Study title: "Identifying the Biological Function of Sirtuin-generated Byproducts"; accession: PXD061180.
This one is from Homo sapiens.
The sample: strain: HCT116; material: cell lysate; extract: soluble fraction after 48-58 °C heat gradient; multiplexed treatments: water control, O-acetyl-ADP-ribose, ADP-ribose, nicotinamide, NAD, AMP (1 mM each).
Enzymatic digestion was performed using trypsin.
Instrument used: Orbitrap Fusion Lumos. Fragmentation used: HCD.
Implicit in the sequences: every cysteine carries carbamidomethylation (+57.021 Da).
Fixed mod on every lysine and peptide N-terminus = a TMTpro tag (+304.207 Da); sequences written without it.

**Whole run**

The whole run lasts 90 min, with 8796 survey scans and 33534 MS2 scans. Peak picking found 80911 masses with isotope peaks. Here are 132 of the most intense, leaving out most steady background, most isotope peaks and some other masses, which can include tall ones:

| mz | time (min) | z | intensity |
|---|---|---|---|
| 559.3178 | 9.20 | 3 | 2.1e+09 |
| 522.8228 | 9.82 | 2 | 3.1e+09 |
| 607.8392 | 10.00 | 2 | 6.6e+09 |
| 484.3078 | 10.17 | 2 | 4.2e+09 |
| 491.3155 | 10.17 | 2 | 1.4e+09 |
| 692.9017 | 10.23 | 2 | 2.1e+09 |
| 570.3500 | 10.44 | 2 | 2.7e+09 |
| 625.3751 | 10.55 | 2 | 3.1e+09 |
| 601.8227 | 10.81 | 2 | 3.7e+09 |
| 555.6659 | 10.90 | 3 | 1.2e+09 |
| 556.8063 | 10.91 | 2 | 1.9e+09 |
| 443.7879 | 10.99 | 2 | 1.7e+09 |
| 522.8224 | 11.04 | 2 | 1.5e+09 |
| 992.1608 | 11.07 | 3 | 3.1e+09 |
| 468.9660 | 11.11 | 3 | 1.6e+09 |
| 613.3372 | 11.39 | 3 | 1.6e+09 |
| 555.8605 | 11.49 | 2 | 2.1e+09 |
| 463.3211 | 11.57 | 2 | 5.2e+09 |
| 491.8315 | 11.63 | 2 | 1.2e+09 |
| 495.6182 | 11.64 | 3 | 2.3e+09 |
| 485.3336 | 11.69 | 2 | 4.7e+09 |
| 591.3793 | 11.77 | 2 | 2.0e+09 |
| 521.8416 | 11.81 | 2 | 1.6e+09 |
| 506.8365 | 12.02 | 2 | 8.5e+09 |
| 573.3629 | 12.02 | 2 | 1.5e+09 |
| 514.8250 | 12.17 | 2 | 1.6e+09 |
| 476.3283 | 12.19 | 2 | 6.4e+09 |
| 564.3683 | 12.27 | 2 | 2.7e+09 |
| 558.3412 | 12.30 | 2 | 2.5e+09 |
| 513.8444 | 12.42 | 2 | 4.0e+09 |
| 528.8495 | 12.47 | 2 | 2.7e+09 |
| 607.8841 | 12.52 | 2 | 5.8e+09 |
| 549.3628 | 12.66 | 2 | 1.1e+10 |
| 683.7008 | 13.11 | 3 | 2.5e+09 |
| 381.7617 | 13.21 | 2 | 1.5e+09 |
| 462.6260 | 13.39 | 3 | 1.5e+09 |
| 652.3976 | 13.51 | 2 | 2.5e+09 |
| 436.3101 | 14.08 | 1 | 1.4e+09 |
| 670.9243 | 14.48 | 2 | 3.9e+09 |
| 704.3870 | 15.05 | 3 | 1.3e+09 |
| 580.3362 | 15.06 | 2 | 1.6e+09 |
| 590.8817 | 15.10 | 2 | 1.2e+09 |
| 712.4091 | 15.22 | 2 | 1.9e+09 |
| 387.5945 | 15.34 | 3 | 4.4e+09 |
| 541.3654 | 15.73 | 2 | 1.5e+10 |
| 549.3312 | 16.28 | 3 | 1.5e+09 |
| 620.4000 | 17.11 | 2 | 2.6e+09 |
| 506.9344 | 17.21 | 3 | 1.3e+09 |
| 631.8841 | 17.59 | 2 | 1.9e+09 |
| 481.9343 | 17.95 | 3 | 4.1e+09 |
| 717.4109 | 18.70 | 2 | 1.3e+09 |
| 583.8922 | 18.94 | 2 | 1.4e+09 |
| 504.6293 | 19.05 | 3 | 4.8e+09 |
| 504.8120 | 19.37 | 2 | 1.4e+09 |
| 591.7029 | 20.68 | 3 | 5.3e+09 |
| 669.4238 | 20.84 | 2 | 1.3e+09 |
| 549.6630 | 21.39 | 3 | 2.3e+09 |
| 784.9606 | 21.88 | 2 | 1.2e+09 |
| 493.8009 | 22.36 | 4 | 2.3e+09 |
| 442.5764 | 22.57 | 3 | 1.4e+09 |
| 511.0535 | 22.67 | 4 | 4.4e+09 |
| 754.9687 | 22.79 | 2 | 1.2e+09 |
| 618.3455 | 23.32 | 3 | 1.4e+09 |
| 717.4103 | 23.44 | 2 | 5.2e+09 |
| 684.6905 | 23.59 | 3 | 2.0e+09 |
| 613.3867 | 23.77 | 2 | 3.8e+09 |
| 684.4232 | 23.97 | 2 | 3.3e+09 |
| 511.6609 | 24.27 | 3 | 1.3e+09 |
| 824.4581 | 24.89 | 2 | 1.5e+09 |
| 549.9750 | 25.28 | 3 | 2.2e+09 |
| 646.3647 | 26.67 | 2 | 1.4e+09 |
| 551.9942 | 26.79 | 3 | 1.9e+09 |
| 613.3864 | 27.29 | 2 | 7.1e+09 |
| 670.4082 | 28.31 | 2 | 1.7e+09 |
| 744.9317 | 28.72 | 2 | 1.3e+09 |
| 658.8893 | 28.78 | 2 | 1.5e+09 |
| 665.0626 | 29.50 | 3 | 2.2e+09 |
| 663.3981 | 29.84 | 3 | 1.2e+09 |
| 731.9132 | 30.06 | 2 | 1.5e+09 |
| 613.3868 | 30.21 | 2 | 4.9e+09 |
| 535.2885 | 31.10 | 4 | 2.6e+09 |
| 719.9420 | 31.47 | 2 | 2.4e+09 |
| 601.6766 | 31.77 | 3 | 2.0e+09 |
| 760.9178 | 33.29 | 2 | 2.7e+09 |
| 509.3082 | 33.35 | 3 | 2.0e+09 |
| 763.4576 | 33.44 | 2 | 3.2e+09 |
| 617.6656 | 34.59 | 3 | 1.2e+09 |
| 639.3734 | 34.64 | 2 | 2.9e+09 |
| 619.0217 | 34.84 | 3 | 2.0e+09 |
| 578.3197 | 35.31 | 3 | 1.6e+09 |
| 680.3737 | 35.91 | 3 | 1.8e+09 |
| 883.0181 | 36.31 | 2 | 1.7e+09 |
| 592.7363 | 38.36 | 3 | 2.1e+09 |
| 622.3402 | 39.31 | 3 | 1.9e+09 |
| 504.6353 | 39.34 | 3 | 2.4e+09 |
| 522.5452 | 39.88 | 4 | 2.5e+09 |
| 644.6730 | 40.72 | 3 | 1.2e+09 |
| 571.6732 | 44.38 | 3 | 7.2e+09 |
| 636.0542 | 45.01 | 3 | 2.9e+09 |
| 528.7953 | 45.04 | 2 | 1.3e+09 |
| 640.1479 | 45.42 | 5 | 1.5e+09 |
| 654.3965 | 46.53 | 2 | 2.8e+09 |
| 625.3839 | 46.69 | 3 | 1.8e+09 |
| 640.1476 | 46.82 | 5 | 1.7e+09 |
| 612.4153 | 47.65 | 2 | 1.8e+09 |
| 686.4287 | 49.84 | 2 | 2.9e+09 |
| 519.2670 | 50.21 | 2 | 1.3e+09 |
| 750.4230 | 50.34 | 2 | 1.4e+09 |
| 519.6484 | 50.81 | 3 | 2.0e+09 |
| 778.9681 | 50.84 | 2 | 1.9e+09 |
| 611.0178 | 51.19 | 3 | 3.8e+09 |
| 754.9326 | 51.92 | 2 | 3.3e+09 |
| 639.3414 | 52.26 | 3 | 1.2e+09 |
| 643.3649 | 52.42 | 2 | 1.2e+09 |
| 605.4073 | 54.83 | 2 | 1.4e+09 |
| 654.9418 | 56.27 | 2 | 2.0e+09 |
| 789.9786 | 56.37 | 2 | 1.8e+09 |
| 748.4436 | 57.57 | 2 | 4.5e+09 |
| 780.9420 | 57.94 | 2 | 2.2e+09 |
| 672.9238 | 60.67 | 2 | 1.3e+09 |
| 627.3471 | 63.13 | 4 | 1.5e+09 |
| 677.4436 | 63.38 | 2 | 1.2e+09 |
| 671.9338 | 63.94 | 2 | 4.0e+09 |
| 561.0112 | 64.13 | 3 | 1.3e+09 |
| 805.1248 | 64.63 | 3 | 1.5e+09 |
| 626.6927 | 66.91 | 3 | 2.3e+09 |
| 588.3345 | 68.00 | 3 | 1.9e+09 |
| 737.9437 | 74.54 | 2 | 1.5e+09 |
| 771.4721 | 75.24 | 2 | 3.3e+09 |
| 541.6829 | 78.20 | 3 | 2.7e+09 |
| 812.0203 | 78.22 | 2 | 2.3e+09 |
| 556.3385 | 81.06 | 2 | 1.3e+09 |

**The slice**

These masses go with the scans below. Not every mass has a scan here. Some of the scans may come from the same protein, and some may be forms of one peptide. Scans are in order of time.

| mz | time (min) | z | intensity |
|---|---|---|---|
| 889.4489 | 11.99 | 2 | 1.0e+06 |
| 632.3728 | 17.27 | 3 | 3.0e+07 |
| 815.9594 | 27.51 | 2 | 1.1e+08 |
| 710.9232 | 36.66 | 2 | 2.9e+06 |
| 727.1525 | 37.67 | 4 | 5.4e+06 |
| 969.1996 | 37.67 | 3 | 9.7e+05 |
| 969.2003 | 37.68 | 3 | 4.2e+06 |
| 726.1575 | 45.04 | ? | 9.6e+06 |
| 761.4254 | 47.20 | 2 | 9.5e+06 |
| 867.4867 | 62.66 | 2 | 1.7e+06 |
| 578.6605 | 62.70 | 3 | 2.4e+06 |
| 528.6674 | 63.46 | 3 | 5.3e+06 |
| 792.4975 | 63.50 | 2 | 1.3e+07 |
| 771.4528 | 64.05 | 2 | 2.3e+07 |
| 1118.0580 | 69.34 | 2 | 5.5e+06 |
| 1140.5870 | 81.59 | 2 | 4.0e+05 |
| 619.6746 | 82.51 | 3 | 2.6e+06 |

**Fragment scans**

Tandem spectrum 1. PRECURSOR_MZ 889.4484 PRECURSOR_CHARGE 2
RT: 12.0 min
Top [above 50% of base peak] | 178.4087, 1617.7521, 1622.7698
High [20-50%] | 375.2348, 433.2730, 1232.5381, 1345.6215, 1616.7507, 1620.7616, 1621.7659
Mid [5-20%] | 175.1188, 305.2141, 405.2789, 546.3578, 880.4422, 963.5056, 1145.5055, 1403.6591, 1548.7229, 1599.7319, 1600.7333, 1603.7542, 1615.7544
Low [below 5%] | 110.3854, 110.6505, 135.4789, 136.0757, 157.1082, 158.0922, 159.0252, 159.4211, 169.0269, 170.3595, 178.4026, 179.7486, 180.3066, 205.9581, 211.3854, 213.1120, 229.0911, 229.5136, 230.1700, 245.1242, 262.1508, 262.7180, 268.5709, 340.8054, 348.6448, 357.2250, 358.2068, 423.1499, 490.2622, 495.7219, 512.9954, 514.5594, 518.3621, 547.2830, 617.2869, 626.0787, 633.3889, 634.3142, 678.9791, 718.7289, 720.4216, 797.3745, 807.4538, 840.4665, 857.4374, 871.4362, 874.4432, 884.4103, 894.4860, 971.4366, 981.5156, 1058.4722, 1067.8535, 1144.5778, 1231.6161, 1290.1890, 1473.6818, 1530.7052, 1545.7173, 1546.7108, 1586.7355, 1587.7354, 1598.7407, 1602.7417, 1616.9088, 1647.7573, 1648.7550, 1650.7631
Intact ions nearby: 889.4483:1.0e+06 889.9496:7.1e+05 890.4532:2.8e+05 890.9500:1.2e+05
Leading candidate: QLSSSSSYSGDISR (99%)
Protein: Multidrug resistance-associated protein 1 (ABCC1, P33527)
Identified fragments: {"136.0757": "immonium Y", "157.1082": "y1-H2O", "158.0922": "y1-NH3", "175.1188": "y1", "245.1242": "y2-NH3", "262.1508": "y2", "305.2141": "intact tag", "357.2250": "y3-H2O", "358.2068": "y3-NH3", "375.2348": "y3", "405.2789": "a1", "423.1499": "internal YSGD", "433.2730": "b1", "490.2622": "y4", "518.3621": "a2", "546.3578": "b2", "547.2830": "y5", "617.2869": "y6-NH3", "633.3889": "b3", "634.3142": "y6", "720.4216": "b4", "797.3745": "y7", "807.4538": "b5", "880.4422": "precursor-H2O^2+", "884.4103": "y8", "894.4860": "b6", "963.5056": "b7-H2O", "971.4366": "y9", "981.5156": "b7", "1058.4722": "y10", "1144.5778": "b8", "1145.5055": "y11", "1231.6161": "b9", "1232.5381": "y12", "1345.6215": "y13", "1403.6591": "b11", "1586.7355": "b13-NH3", "1587.7354": "b13-NH3 isotope"}

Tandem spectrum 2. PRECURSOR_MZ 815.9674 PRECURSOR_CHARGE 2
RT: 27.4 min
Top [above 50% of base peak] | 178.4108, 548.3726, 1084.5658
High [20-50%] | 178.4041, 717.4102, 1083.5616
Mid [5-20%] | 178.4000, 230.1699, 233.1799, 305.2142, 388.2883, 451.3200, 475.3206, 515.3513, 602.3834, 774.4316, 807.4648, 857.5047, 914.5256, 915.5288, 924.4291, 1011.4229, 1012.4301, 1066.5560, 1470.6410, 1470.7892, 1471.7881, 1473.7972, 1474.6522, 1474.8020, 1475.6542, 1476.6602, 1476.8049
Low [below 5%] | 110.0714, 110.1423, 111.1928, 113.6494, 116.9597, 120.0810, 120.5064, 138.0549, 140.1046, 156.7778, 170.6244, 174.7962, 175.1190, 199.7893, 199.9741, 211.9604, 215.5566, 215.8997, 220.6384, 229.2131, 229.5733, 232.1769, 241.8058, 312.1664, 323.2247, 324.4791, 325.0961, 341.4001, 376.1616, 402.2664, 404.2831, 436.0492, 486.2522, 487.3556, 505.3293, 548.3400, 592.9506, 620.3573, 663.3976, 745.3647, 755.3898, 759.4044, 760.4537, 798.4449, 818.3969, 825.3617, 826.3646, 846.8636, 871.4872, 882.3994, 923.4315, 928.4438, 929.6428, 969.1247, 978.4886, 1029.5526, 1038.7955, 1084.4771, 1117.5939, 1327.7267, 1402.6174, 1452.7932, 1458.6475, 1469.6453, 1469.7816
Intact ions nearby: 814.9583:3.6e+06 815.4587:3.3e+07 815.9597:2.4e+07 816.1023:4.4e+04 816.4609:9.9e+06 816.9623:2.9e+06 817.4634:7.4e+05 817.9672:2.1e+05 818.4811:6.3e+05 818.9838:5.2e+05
Leading candidate: PLSDGPPDPK (99%)
Protein: Brefeldin A-inhibited guanine nucleotide-exchange protein 1 (ARFGEF1, Q9Y6D6)
Identified fragments: {"305.2142": "intact tag", "402.2664": "b1", "451.3200": "y1", "487.3556": "a2", "515.3513": "b2", "548.3726": "y2", "602.3834": "b3", "663.3976": "y3", "717.4102": "b4", "760.4537": "y4", "774.4316": "b5", "857.5047": "y5", "871.4872": "b6", "914.5256": "y6", "1029.5526": "y7", "1083.5616": "b8"}

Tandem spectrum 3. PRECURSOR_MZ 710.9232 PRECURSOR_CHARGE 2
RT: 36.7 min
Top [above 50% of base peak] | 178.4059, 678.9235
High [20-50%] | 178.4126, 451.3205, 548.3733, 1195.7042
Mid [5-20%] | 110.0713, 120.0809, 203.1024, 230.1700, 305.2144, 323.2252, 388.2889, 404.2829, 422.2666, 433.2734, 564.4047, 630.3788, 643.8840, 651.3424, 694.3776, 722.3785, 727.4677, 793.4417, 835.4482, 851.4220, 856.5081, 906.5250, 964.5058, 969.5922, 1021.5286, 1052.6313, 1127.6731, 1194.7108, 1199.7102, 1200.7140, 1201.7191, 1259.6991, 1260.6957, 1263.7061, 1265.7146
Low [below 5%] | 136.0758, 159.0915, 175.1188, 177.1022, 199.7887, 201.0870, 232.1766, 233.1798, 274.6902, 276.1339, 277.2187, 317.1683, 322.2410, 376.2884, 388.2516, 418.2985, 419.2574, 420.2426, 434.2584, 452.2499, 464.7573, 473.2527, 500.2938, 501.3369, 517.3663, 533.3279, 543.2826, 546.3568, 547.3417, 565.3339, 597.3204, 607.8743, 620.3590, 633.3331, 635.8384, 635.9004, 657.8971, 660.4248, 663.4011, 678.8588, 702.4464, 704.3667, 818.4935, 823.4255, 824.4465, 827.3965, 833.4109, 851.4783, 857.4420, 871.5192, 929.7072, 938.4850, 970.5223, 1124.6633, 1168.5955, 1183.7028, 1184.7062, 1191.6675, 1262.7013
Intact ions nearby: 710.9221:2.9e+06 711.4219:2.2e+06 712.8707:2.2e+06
Leading candidate: none found

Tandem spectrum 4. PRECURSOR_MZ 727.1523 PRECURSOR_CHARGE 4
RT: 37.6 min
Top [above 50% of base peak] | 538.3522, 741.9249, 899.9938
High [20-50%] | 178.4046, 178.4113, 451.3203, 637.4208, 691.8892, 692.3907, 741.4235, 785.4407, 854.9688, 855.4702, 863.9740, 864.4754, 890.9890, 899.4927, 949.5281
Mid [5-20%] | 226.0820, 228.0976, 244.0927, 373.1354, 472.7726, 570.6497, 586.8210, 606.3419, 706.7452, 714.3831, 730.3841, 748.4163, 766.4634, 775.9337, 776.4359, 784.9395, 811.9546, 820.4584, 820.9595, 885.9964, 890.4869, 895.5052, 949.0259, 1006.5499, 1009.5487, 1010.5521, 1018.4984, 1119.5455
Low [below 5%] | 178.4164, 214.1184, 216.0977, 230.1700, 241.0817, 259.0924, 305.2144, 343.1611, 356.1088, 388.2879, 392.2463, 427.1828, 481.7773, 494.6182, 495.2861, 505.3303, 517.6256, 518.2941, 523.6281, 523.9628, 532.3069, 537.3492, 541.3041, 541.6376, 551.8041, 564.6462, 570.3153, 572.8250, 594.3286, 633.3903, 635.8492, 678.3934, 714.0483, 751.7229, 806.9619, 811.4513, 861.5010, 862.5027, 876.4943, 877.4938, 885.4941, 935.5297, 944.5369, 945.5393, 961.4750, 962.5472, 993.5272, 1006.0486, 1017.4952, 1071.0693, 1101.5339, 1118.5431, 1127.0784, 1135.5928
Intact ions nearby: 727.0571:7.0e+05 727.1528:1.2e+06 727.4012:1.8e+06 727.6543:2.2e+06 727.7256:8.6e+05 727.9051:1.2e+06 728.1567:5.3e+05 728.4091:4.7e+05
Leading candidate: SVDNRPQAPLVSASAVNEEVSK (99%)
Protein: Brefeldin A-inhibited guanine nucleotide-exchange protein 1 (ARFGEF1, Q9Y6D6)
Identified fragments: {"214.1184": "internal VN", "216.0977": "internal NE-CO", "226.0820": "internal NE-H2O", "241.0817": "internal EE-H2O", "244.0927": "internal NE", "259.0924": "internal EE", "305.2144": "intact tag", "343.1611": "internal VNE", "373.1354": "internal NEE", "392.2463": "b1", "451.3203": "y1", "538.3522": "y2", "586.8210": "b8^2+", "606.3419": "b3", "637.4208": "y3", "691.8892": "b10^2+", "692.3907": "b10^2+ isotope", "741.4235": "b11^2+", "741.9249": "b11^2+ isotope", "766.4634": "y4", "775.9337": "b12-H2O^2+", "776.4359": "b12-H2O^2+ isotope", "784.9395": "b12^2+", "785.4407": "b12^2+ isotope", "811.4513": "b13-H2O^2+", "820.4584": "b13^2+", "820.9595": "b13^2+ isotope", "854.9688": "b14-H2O^2+", "855.4702": "b14-H2O^2+ isotope", "863.9740": "b14^2+", "864.4754": "b14^2+ isotope", "876.4943": "b5", "877.4938": "y5-H2O", "890.4869": "b15-H2O^2+", "890.9890": "b15-H2O^2+ isotope", "895.5052": "y5", "899.4927": "b15^2+", "899.9938": "b15^2+ isotope", "949.0259": "b16^2+", "949.5281": "b16^2+ isotope", "1006.0486": "b17^2+", "1006.5499": "y17-H2O^2+", "1009.5487": "y6", "1010.5521": "y6 isotope"}

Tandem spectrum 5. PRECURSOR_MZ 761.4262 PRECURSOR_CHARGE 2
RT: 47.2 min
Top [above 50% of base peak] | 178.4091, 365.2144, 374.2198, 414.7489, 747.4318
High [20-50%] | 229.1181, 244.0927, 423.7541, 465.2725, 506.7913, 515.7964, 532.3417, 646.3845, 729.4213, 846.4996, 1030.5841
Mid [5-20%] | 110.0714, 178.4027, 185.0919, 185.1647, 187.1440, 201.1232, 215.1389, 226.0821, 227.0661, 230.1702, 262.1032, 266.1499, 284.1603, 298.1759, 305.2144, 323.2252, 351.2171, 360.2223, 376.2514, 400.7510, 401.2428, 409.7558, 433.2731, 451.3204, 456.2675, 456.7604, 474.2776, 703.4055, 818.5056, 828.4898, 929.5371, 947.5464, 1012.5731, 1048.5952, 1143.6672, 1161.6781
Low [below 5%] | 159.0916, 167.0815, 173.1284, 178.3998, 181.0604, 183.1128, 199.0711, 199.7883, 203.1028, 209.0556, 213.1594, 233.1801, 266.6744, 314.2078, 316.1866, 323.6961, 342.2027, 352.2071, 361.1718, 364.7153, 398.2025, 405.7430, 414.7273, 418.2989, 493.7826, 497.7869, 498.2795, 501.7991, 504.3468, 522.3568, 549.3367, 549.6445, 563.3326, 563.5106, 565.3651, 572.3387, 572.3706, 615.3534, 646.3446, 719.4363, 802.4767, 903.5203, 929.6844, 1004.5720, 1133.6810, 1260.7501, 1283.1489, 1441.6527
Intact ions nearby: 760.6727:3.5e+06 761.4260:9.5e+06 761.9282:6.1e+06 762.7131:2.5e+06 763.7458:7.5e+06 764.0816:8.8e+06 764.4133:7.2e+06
Leading candidate: AGVNTVTTLVEN (99%)
Protein: Large ribosomal subunit protein eL8 (RPL7A, P62424)
Identified fragments: {"244.0927": "y2-H2O", "262.1032": "y2", "298.1759": "internal TTL-H2O", "305.2144": "intact tag", "314.2078": "internal TLV", "316.1866": "internal TTL", "342.2027": "internal LVE", "361.1718": "y3", "376.2514": "b1", "433.2731": "b2", "504.3468": "a3", "532.3417": "b3", "646.3845": "b4", "719.4363": "a5", "729.4213": "b5-H2O", "747.4318": "b5", "818.5056": "a6", "828.4898": "b6-H2O", "846.4996": "b6", "929.5371": "b7-H2O", "947.5464": "b7", "1030.5841": "b8-H2O", "1048.5952": "b8", "1133.6810": "a9", "1143.6672": "b9-H2O", "1161.6781": "b9", "1260.7501": "b10"}

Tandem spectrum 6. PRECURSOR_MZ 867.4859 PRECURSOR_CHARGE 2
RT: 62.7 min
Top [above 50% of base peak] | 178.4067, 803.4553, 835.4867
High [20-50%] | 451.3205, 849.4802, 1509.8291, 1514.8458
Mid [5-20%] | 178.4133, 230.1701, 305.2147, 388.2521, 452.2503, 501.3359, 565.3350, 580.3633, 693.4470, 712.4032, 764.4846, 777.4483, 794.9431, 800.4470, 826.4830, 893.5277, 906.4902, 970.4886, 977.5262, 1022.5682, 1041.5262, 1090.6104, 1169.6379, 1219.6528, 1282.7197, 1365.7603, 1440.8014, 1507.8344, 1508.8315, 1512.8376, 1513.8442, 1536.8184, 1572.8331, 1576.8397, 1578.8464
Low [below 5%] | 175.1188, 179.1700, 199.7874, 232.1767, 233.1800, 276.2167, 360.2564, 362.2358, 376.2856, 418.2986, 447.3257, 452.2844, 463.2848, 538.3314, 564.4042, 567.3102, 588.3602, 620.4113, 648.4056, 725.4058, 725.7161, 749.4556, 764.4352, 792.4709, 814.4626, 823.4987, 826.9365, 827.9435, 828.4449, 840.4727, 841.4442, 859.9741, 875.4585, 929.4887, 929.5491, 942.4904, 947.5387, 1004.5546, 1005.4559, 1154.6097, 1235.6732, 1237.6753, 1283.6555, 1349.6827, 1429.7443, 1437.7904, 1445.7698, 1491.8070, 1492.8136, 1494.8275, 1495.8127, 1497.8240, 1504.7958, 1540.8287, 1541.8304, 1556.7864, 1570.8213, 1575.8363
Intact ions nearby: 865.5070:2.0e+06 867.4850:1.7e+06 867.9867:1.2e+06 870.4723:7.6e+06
Leading candidate: M(+15.99)LFEEALEK (99%)
Protein: Metastasis-associated protein MTA2 (MTA2, O94776)
Identified fragments: {"305.2147": "intact tag", "451.3205": "y1", "452.2503": "b1", "501.3359": "b2-CH4SO", "565.3350": "b2", "580.3633": "y2", "648.4056": "b3-CH4SO", "693.4470": "y3", "712.4032": "b3", "764.4846": "y4", "777.4483": "b4-CH4SO", "835.4867": "precursor-CH4SO^2+", "841.4442": "b4", "893.5277": "y5", "906.4902": "b5-CH4SO", "942.4904": "a5", "970.4886": "b5", "977.5262": "b6-CH4SO", "1004.5546": "y6-H2O", "1022.5682": "y6", "1041.5262": "b6", "1090.6104": "b7-CH4SO", "1154.6097": "b7", "1169.6379": "y7", "1219.6528": "b8-CH4SO", "1282.7197": "y8", "1283.6555": "b8"}

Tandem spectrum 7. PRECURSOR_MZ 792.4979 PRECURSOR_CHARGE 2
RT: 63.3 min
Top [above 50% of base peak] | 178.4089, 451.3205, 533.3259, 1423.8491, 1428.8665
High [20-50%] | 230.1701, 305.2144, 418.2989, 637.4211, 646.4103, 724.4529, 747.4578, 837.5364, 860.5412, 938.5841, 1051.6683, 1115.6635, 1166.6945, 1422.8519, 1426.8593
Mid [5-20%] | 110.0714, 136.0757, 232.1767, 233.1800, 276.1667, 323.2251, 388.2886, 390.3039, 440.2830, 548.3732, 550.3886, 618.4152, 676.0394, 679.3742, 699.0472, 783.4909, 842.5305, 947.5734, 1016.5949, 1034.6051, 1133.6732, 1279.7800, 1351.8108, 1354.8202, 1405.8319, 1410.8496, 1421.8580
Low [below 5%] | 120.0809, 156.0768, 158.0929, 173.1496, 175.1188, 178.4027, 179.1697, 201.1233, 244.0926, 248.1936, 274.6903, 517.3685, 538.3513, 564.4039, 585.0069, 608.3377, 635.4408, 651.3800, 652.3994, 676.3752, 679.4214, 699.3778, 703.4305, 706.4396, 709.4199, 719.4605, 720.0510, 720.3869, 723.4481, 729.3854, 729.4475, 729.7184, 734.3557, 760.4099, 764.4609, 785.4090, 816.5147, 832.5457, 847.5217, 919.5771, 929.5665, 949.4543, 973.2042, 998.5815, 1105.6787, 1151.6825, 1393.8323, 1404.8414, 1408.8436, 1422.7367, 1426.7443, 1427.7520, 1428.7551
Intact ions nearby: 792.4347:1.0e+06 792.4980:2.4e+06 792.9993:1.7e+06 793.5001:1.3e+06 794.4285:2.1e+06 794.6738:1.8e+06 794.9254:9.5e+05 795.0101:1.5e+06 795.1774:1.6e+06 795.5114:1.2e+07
Leading candidate: IDITLSSVK (99%)
Protein: Galectin-3-binding protein (LGALS3BP, Q08380)
Identified fragments: {"201.1233": "internal LS", "305.2144": "intact tag", "390.3039": "a1", "418.2989": "b1", "451.3205": "y1", "533.3259": "b2", "550.3886": "y2", "618.4152": "a3", "637.4211": "y3", "646.4103": "b3", "706.4396": "y4-H2O", "719.4605": "a4", "724.4529": "y4", "729.4475": "b4-H2O", "747.4578": "b4", "783.4909": "precursor-H2O^2+", "832.5457": "a5", "837.5364": "y5", "842.5305": "b5-H2O", "860.5412": "b5", "919.5771": "a6", "929.5665": "b6-H2O", "938.5841": "y6", "947.5734": "b6", "1016.5949": "b7-H2O", "1034.6051": "b7", "1051.6683": "y7", "1105.6787": "a8", "1115.6635": "b8-H2O", "1133.6732": "b8", "1166.6945": "y8"}

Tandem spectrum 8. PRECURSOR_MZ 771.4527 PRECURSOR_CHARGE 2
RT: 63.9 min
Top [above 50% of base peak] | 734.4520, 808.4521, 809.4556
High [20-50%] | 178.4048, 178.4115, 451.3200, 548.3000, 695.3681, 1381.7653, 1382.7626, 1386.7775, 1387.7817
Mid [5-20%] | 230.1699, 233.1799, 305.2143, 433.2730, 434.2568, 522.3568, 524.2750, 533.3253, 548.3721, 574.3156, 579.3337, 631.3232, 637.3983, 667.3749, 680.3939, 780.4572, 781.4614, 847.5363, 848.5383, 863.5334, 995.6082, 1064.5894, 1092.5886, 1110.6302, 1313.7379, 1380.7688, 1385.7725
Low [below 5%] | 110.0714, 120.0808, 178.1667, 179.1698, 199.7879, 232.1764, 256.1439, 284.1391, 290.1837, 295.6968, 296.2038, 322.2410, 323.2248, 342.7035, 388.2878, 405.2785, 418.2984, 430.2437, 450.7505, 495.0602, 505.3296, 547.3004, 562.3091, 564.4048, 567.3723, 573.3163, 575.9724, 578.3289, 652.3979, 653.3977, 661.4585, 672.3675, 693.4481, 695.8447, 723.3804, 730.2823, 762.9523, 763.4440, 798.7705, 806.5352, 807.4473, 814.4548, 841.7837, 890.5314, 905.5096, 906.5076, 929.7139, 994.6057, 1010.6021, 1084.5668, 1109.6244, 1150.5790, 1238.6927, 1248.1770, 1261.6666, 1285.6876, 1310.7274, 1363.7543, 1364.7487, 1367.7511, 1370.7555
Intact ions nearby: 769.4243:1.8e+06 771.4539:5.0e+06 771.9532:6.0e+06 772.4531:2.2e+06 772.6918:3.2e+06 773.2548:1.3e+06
Leading candidate: QDFLPWK (99%)
Protein: Metastasis-associated protein MTA2 (MTA2, O94776) (or a close relative)
Identified fragments: {"120.0808": "immonium F", "305.2143": "intact tag", "405.2785": "a1", "433.2730": "b1", "451.3200": "y1", "548.3000": "b2", "637.3983": "y2", "667.3749": "a3", "695.3681": "b3", "734.4520": "y3", "780.4572": "a4", "808.4521": "b4", "809.4556": "b4 isotope", "847.5363": "y4", "905.5096": "b5", "994.6057": "y5", "1109.6244": "y6"}

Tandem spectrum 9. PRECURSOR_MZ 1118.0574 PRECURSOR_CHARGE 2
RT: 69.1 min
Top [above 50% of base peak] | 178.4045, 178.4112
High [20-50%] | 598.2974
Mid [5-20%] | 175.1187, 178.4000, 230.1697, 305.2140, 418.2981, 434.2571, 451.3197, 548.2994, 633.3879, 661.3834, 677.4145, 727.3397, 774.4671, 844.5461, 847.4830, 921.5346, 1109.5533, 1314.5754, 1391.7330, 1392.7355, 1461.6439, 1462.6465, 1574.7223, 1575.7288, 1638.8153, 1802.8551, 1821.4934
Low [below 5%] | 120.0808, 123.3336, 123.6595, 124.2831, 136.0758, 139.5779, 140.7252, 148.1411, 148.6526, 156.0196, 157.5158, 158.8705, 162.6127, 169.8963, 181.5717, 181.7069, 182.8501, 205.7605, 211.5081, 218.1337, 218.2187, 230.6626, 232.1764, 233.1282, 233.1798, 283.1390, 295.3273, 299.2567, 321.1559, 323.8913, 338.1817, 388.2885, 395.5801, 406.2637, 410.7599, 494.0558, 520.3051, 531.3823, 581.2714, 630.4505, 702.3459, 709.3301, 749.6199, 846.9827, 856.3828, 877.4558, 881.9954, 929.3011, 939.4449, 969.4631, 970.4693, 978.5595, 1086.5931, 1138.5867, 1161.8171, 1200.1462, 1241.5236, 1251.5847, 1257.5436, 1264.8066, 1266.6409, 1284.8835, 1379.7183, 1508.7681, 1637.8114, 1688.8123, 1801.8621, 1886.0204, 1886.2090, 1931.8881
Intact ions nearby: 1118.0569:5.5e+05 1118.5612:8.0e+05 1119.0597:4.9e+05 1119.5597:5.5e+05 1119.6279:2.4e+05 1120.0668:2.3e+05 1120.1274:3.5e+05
Leading candidate: ENILFGCQLEEPYYR (99%)
Protein: Multidrug resistance-associated protein 1 (ABCC1, P33527)
Identified fragments: {"120.0808": "immonium F", "136.0758": "immonium Y", "175.1187": "y1", "305.2140": "intact tag", "321.1559": "y2-NH3", "338.1817": "y2", "406.2637": "a1", "434.2571": "b1", "520.3051": "a2", "548.2994": "b2", "581.2714": "y4-NH3", "598.2974": "y4", "633.3879": "a3", "661.3834": "b3", "709.3301": "y5-H2O", "727.3397": "y5", "774.4671": "b4", "856.3828": "y6", "921.5346": "b5", "969.4631": "y7", "978.5595": "b6", "1138.5867": "b7", "1257.5436": "y9", "1266.6409": "b8", "1314.5754": "y10", "1379.7183": "b9", "1461.6439": "y11", "1462.6465": "y11 isotope", "1508.7681": "b10", "1574.7223": "y12", "1637.8114": "b11", "1638.8153": "b11 isotope", "1801.8621": "y14"}

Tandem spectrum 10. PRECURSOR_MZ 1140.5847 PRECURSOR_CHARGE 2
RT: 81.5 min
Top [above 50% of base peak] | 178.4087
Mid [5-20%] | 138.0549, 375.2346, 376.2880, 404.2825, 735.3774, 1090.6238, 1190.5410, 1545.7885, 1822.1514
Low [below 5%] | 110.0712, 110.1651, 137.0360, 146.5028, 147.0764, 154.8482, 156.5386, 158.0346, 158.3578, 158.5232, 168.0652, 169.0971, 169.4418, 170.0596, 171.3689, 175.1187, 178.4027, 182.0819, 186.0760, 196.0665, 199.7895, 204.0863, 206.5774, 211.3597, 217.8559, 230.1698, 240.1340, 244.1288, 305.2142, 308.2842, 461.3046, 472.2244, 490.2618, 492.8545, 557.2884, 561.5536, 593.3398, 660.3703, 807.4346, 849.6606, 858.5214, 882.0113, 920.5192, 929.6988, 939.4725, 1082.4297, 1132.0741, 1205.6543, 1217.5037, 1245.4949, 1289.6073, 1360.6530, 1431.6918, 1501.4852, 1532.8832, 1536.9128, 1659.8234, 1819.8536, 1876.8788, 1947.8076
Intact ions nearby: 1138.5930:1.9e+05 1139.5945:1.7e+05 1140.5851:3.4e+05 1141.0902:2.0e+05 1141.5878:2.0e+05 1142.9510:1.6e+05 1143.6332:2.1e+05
Leading candidate: VGCNPNEDVAIFAVDSLR (99%)
Protein: Brefeldin A-inhibited guanine nucleotide-exchange protein 1 (ARFGEF1, Q9Y6D6) (or a close relative)
Identified fragments: {"175.1187": "y1", "305.2142": "intact tag", "375.2346": "y3", "376.2880": "a1", "404.2825": "b1", "461.3046": "b2", "490.2618": "y4", "593.3398": "a3", "660.3703": "y6", "735.3774": "b4", "807.4346": "y7", "920.5192": "y8", "1090.6238": "y10", "1132.0741": "precursor-NH3^2+", "1190.5410": "b8", "1205.6543": "y11", "1289.6073": "b9", "1360.6530": "b10", "1545.7885": "y14", "1659.8234": "y15", "1819.8536": "y16", "1876.8788": "y17"}

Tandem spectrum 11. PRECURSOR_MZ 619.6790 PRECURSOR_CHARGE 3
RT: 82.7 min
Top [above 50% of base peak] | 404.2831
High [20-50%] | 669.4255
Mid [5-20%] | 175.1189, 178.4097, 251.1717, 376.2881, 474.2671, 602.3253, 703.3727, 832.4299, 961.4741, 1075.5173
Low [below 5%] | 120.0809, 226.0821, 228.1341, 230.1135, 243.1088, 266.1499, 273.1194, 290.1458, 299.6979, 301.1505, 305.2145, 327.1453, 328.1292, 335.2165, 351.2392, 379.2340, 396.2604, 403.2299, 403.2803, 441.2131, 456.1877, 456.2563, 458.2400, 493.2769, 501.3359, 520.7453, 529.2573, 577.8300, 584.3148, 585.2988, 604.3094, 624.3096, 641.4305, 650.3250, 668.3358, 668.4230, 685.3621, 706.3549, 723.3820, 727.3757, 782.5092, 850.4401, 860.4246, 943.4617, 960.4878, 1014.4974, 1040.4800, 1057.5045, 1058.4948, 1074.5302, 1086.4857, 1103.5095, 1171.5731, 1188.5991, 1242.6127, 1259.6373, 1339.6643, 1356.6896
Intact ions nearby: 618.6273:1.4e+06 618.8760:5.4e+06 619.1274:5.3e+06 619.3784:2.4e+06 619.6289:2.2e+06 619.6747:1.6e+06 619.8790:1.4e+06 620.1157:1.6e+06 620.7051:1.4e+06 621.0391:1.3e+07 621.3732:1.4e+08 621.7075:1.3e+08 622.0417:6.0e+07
Leading candidate: VPPAIN(-17.03)QFTQALDR (45%) or VPPAINQ(-17.03)FTQALDR (30%) or something unlisted (25%)
Too few site-determining ions to place the modification firmly.
Protein: Large ribosomal subunit protein eL8 (RPL7A, P62424), if the peptide is right
Identified fragments for the leading candidate: {"120.0809": "immonium F", "175.1189": "y1", "226.0821": "internal N(-17.03)Q", "230.1135": "internal TQ", "266.1499": "internal PPA", "273.1194": "y2-NH3", "290.1458": "y2", "301.1505": "internal TQA", "305.2145": "intact tag", "376.2881": "a1", "379.2340": "internal PPAI", "403.2299": "y3", "404.2831": "b1", "456.2563": "y4-H2O", "474.2671": "y4", "501.3359": "b2", "529.2573": "y9-H2O^2+", "584.3148": "y5-H2O", "585.2988": "y5-NH3", "602.3253": "y5", "604.3094": "internal PPAIN(-17.03)Q", "641.4305": "a4", "669.4255": "b4", "685.3621": "y6-H2O", "703.3727": "y6", "727.3757": "y13^2+", "782.5092": "b5", "832.4299": "y7-H2O", "850.4401": "y7", "960.4878": "y8-H2O", "961.4741": "y8-NH3", "1057.5045": "y9-H2O", "1058.4948": "y9-NH3", "1075.5173": "y9", "1171.5731": "y10-NH3", "1188.5991": "y10", "1242.6127": "y11-NH3", "1259.6373": "y11", "1339.6643": "y12-NH3", "1356.6896": "y12"}

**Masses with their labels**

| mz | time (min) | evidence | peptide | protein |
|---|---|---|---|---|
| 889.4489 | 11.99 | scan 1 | QLSSSSSYSGDISR | ABCC1 |
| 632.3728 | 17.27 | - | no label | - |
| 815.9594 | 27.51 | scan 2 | PLSDGPPDPK | ARFGEF1 |
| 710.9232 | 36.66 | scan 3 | no label | - |
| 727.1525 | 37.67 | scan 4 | SVDNRPQAPLVSASAVNEEVSK | ARFGEF1 |
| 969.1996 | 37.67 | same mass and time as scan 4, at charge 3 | SVDNRPQAPLVSASAVNEEVSK | ARFGEF1 |
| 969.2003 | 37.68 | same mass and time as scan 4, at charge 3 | SVDNRPQAPLVSASAVNEEVSK | ARFGEF1 |
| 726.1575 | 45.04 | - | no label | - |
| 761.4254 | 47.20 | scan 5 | AGVNTVTTLVEN | RPL7A |
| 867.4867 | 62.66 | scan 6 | M(+15.99)LFEEALEK | MTA2 |
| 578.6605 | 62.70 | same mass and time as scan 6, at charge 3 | M(+15.99)LFEEALEK | MTA2 |
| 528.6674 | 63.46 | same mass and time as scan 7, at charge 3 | IDITLSSVK | LGALS3BP |
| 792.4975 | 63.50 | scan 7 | IDITLSSVK | LGALS3BP |
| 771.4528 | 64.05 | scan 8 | QDFLPWK | MTA2 (or a close relative) |
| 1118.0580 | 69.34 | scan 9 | ENILFGCQLEEPYYR | ABCC1 |
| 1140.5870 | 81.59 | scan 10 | VGCNPNEDVAIFAVDSLR | ARFGEF1 (or a close relative) |
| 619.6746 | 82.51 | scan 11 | VPPAIN(-17.03)QFTQALDR (only a guess) | RPL7A, if the peptide is right |

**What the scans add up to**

- Scans 1 and 9: 2 peptides of Multidrug resistance-associated protein 1 (ABCC1, P33527). These scans cover residues 724-738 and 913-926 of its 1531 residues.
- Scans 2, 4 and 10: 3 peptides of Brefeldin A-inhibited guanine nucleotide-exchange protein 1 (ARFGEF1, Q9Y6D6). These scans cover residues 437-446, 1198-1215 and 1580-1601 of its 1849 residues. 1 of the peptides could also come from a close relative.
- Scans 6 and 8: 2 peptides of Metastasis-associated protein MTA2 (MTA2, O94776). These scans cover residues 274-282 and 292-298 of its 668 residues. 1 of the peptides could also come from a close relative.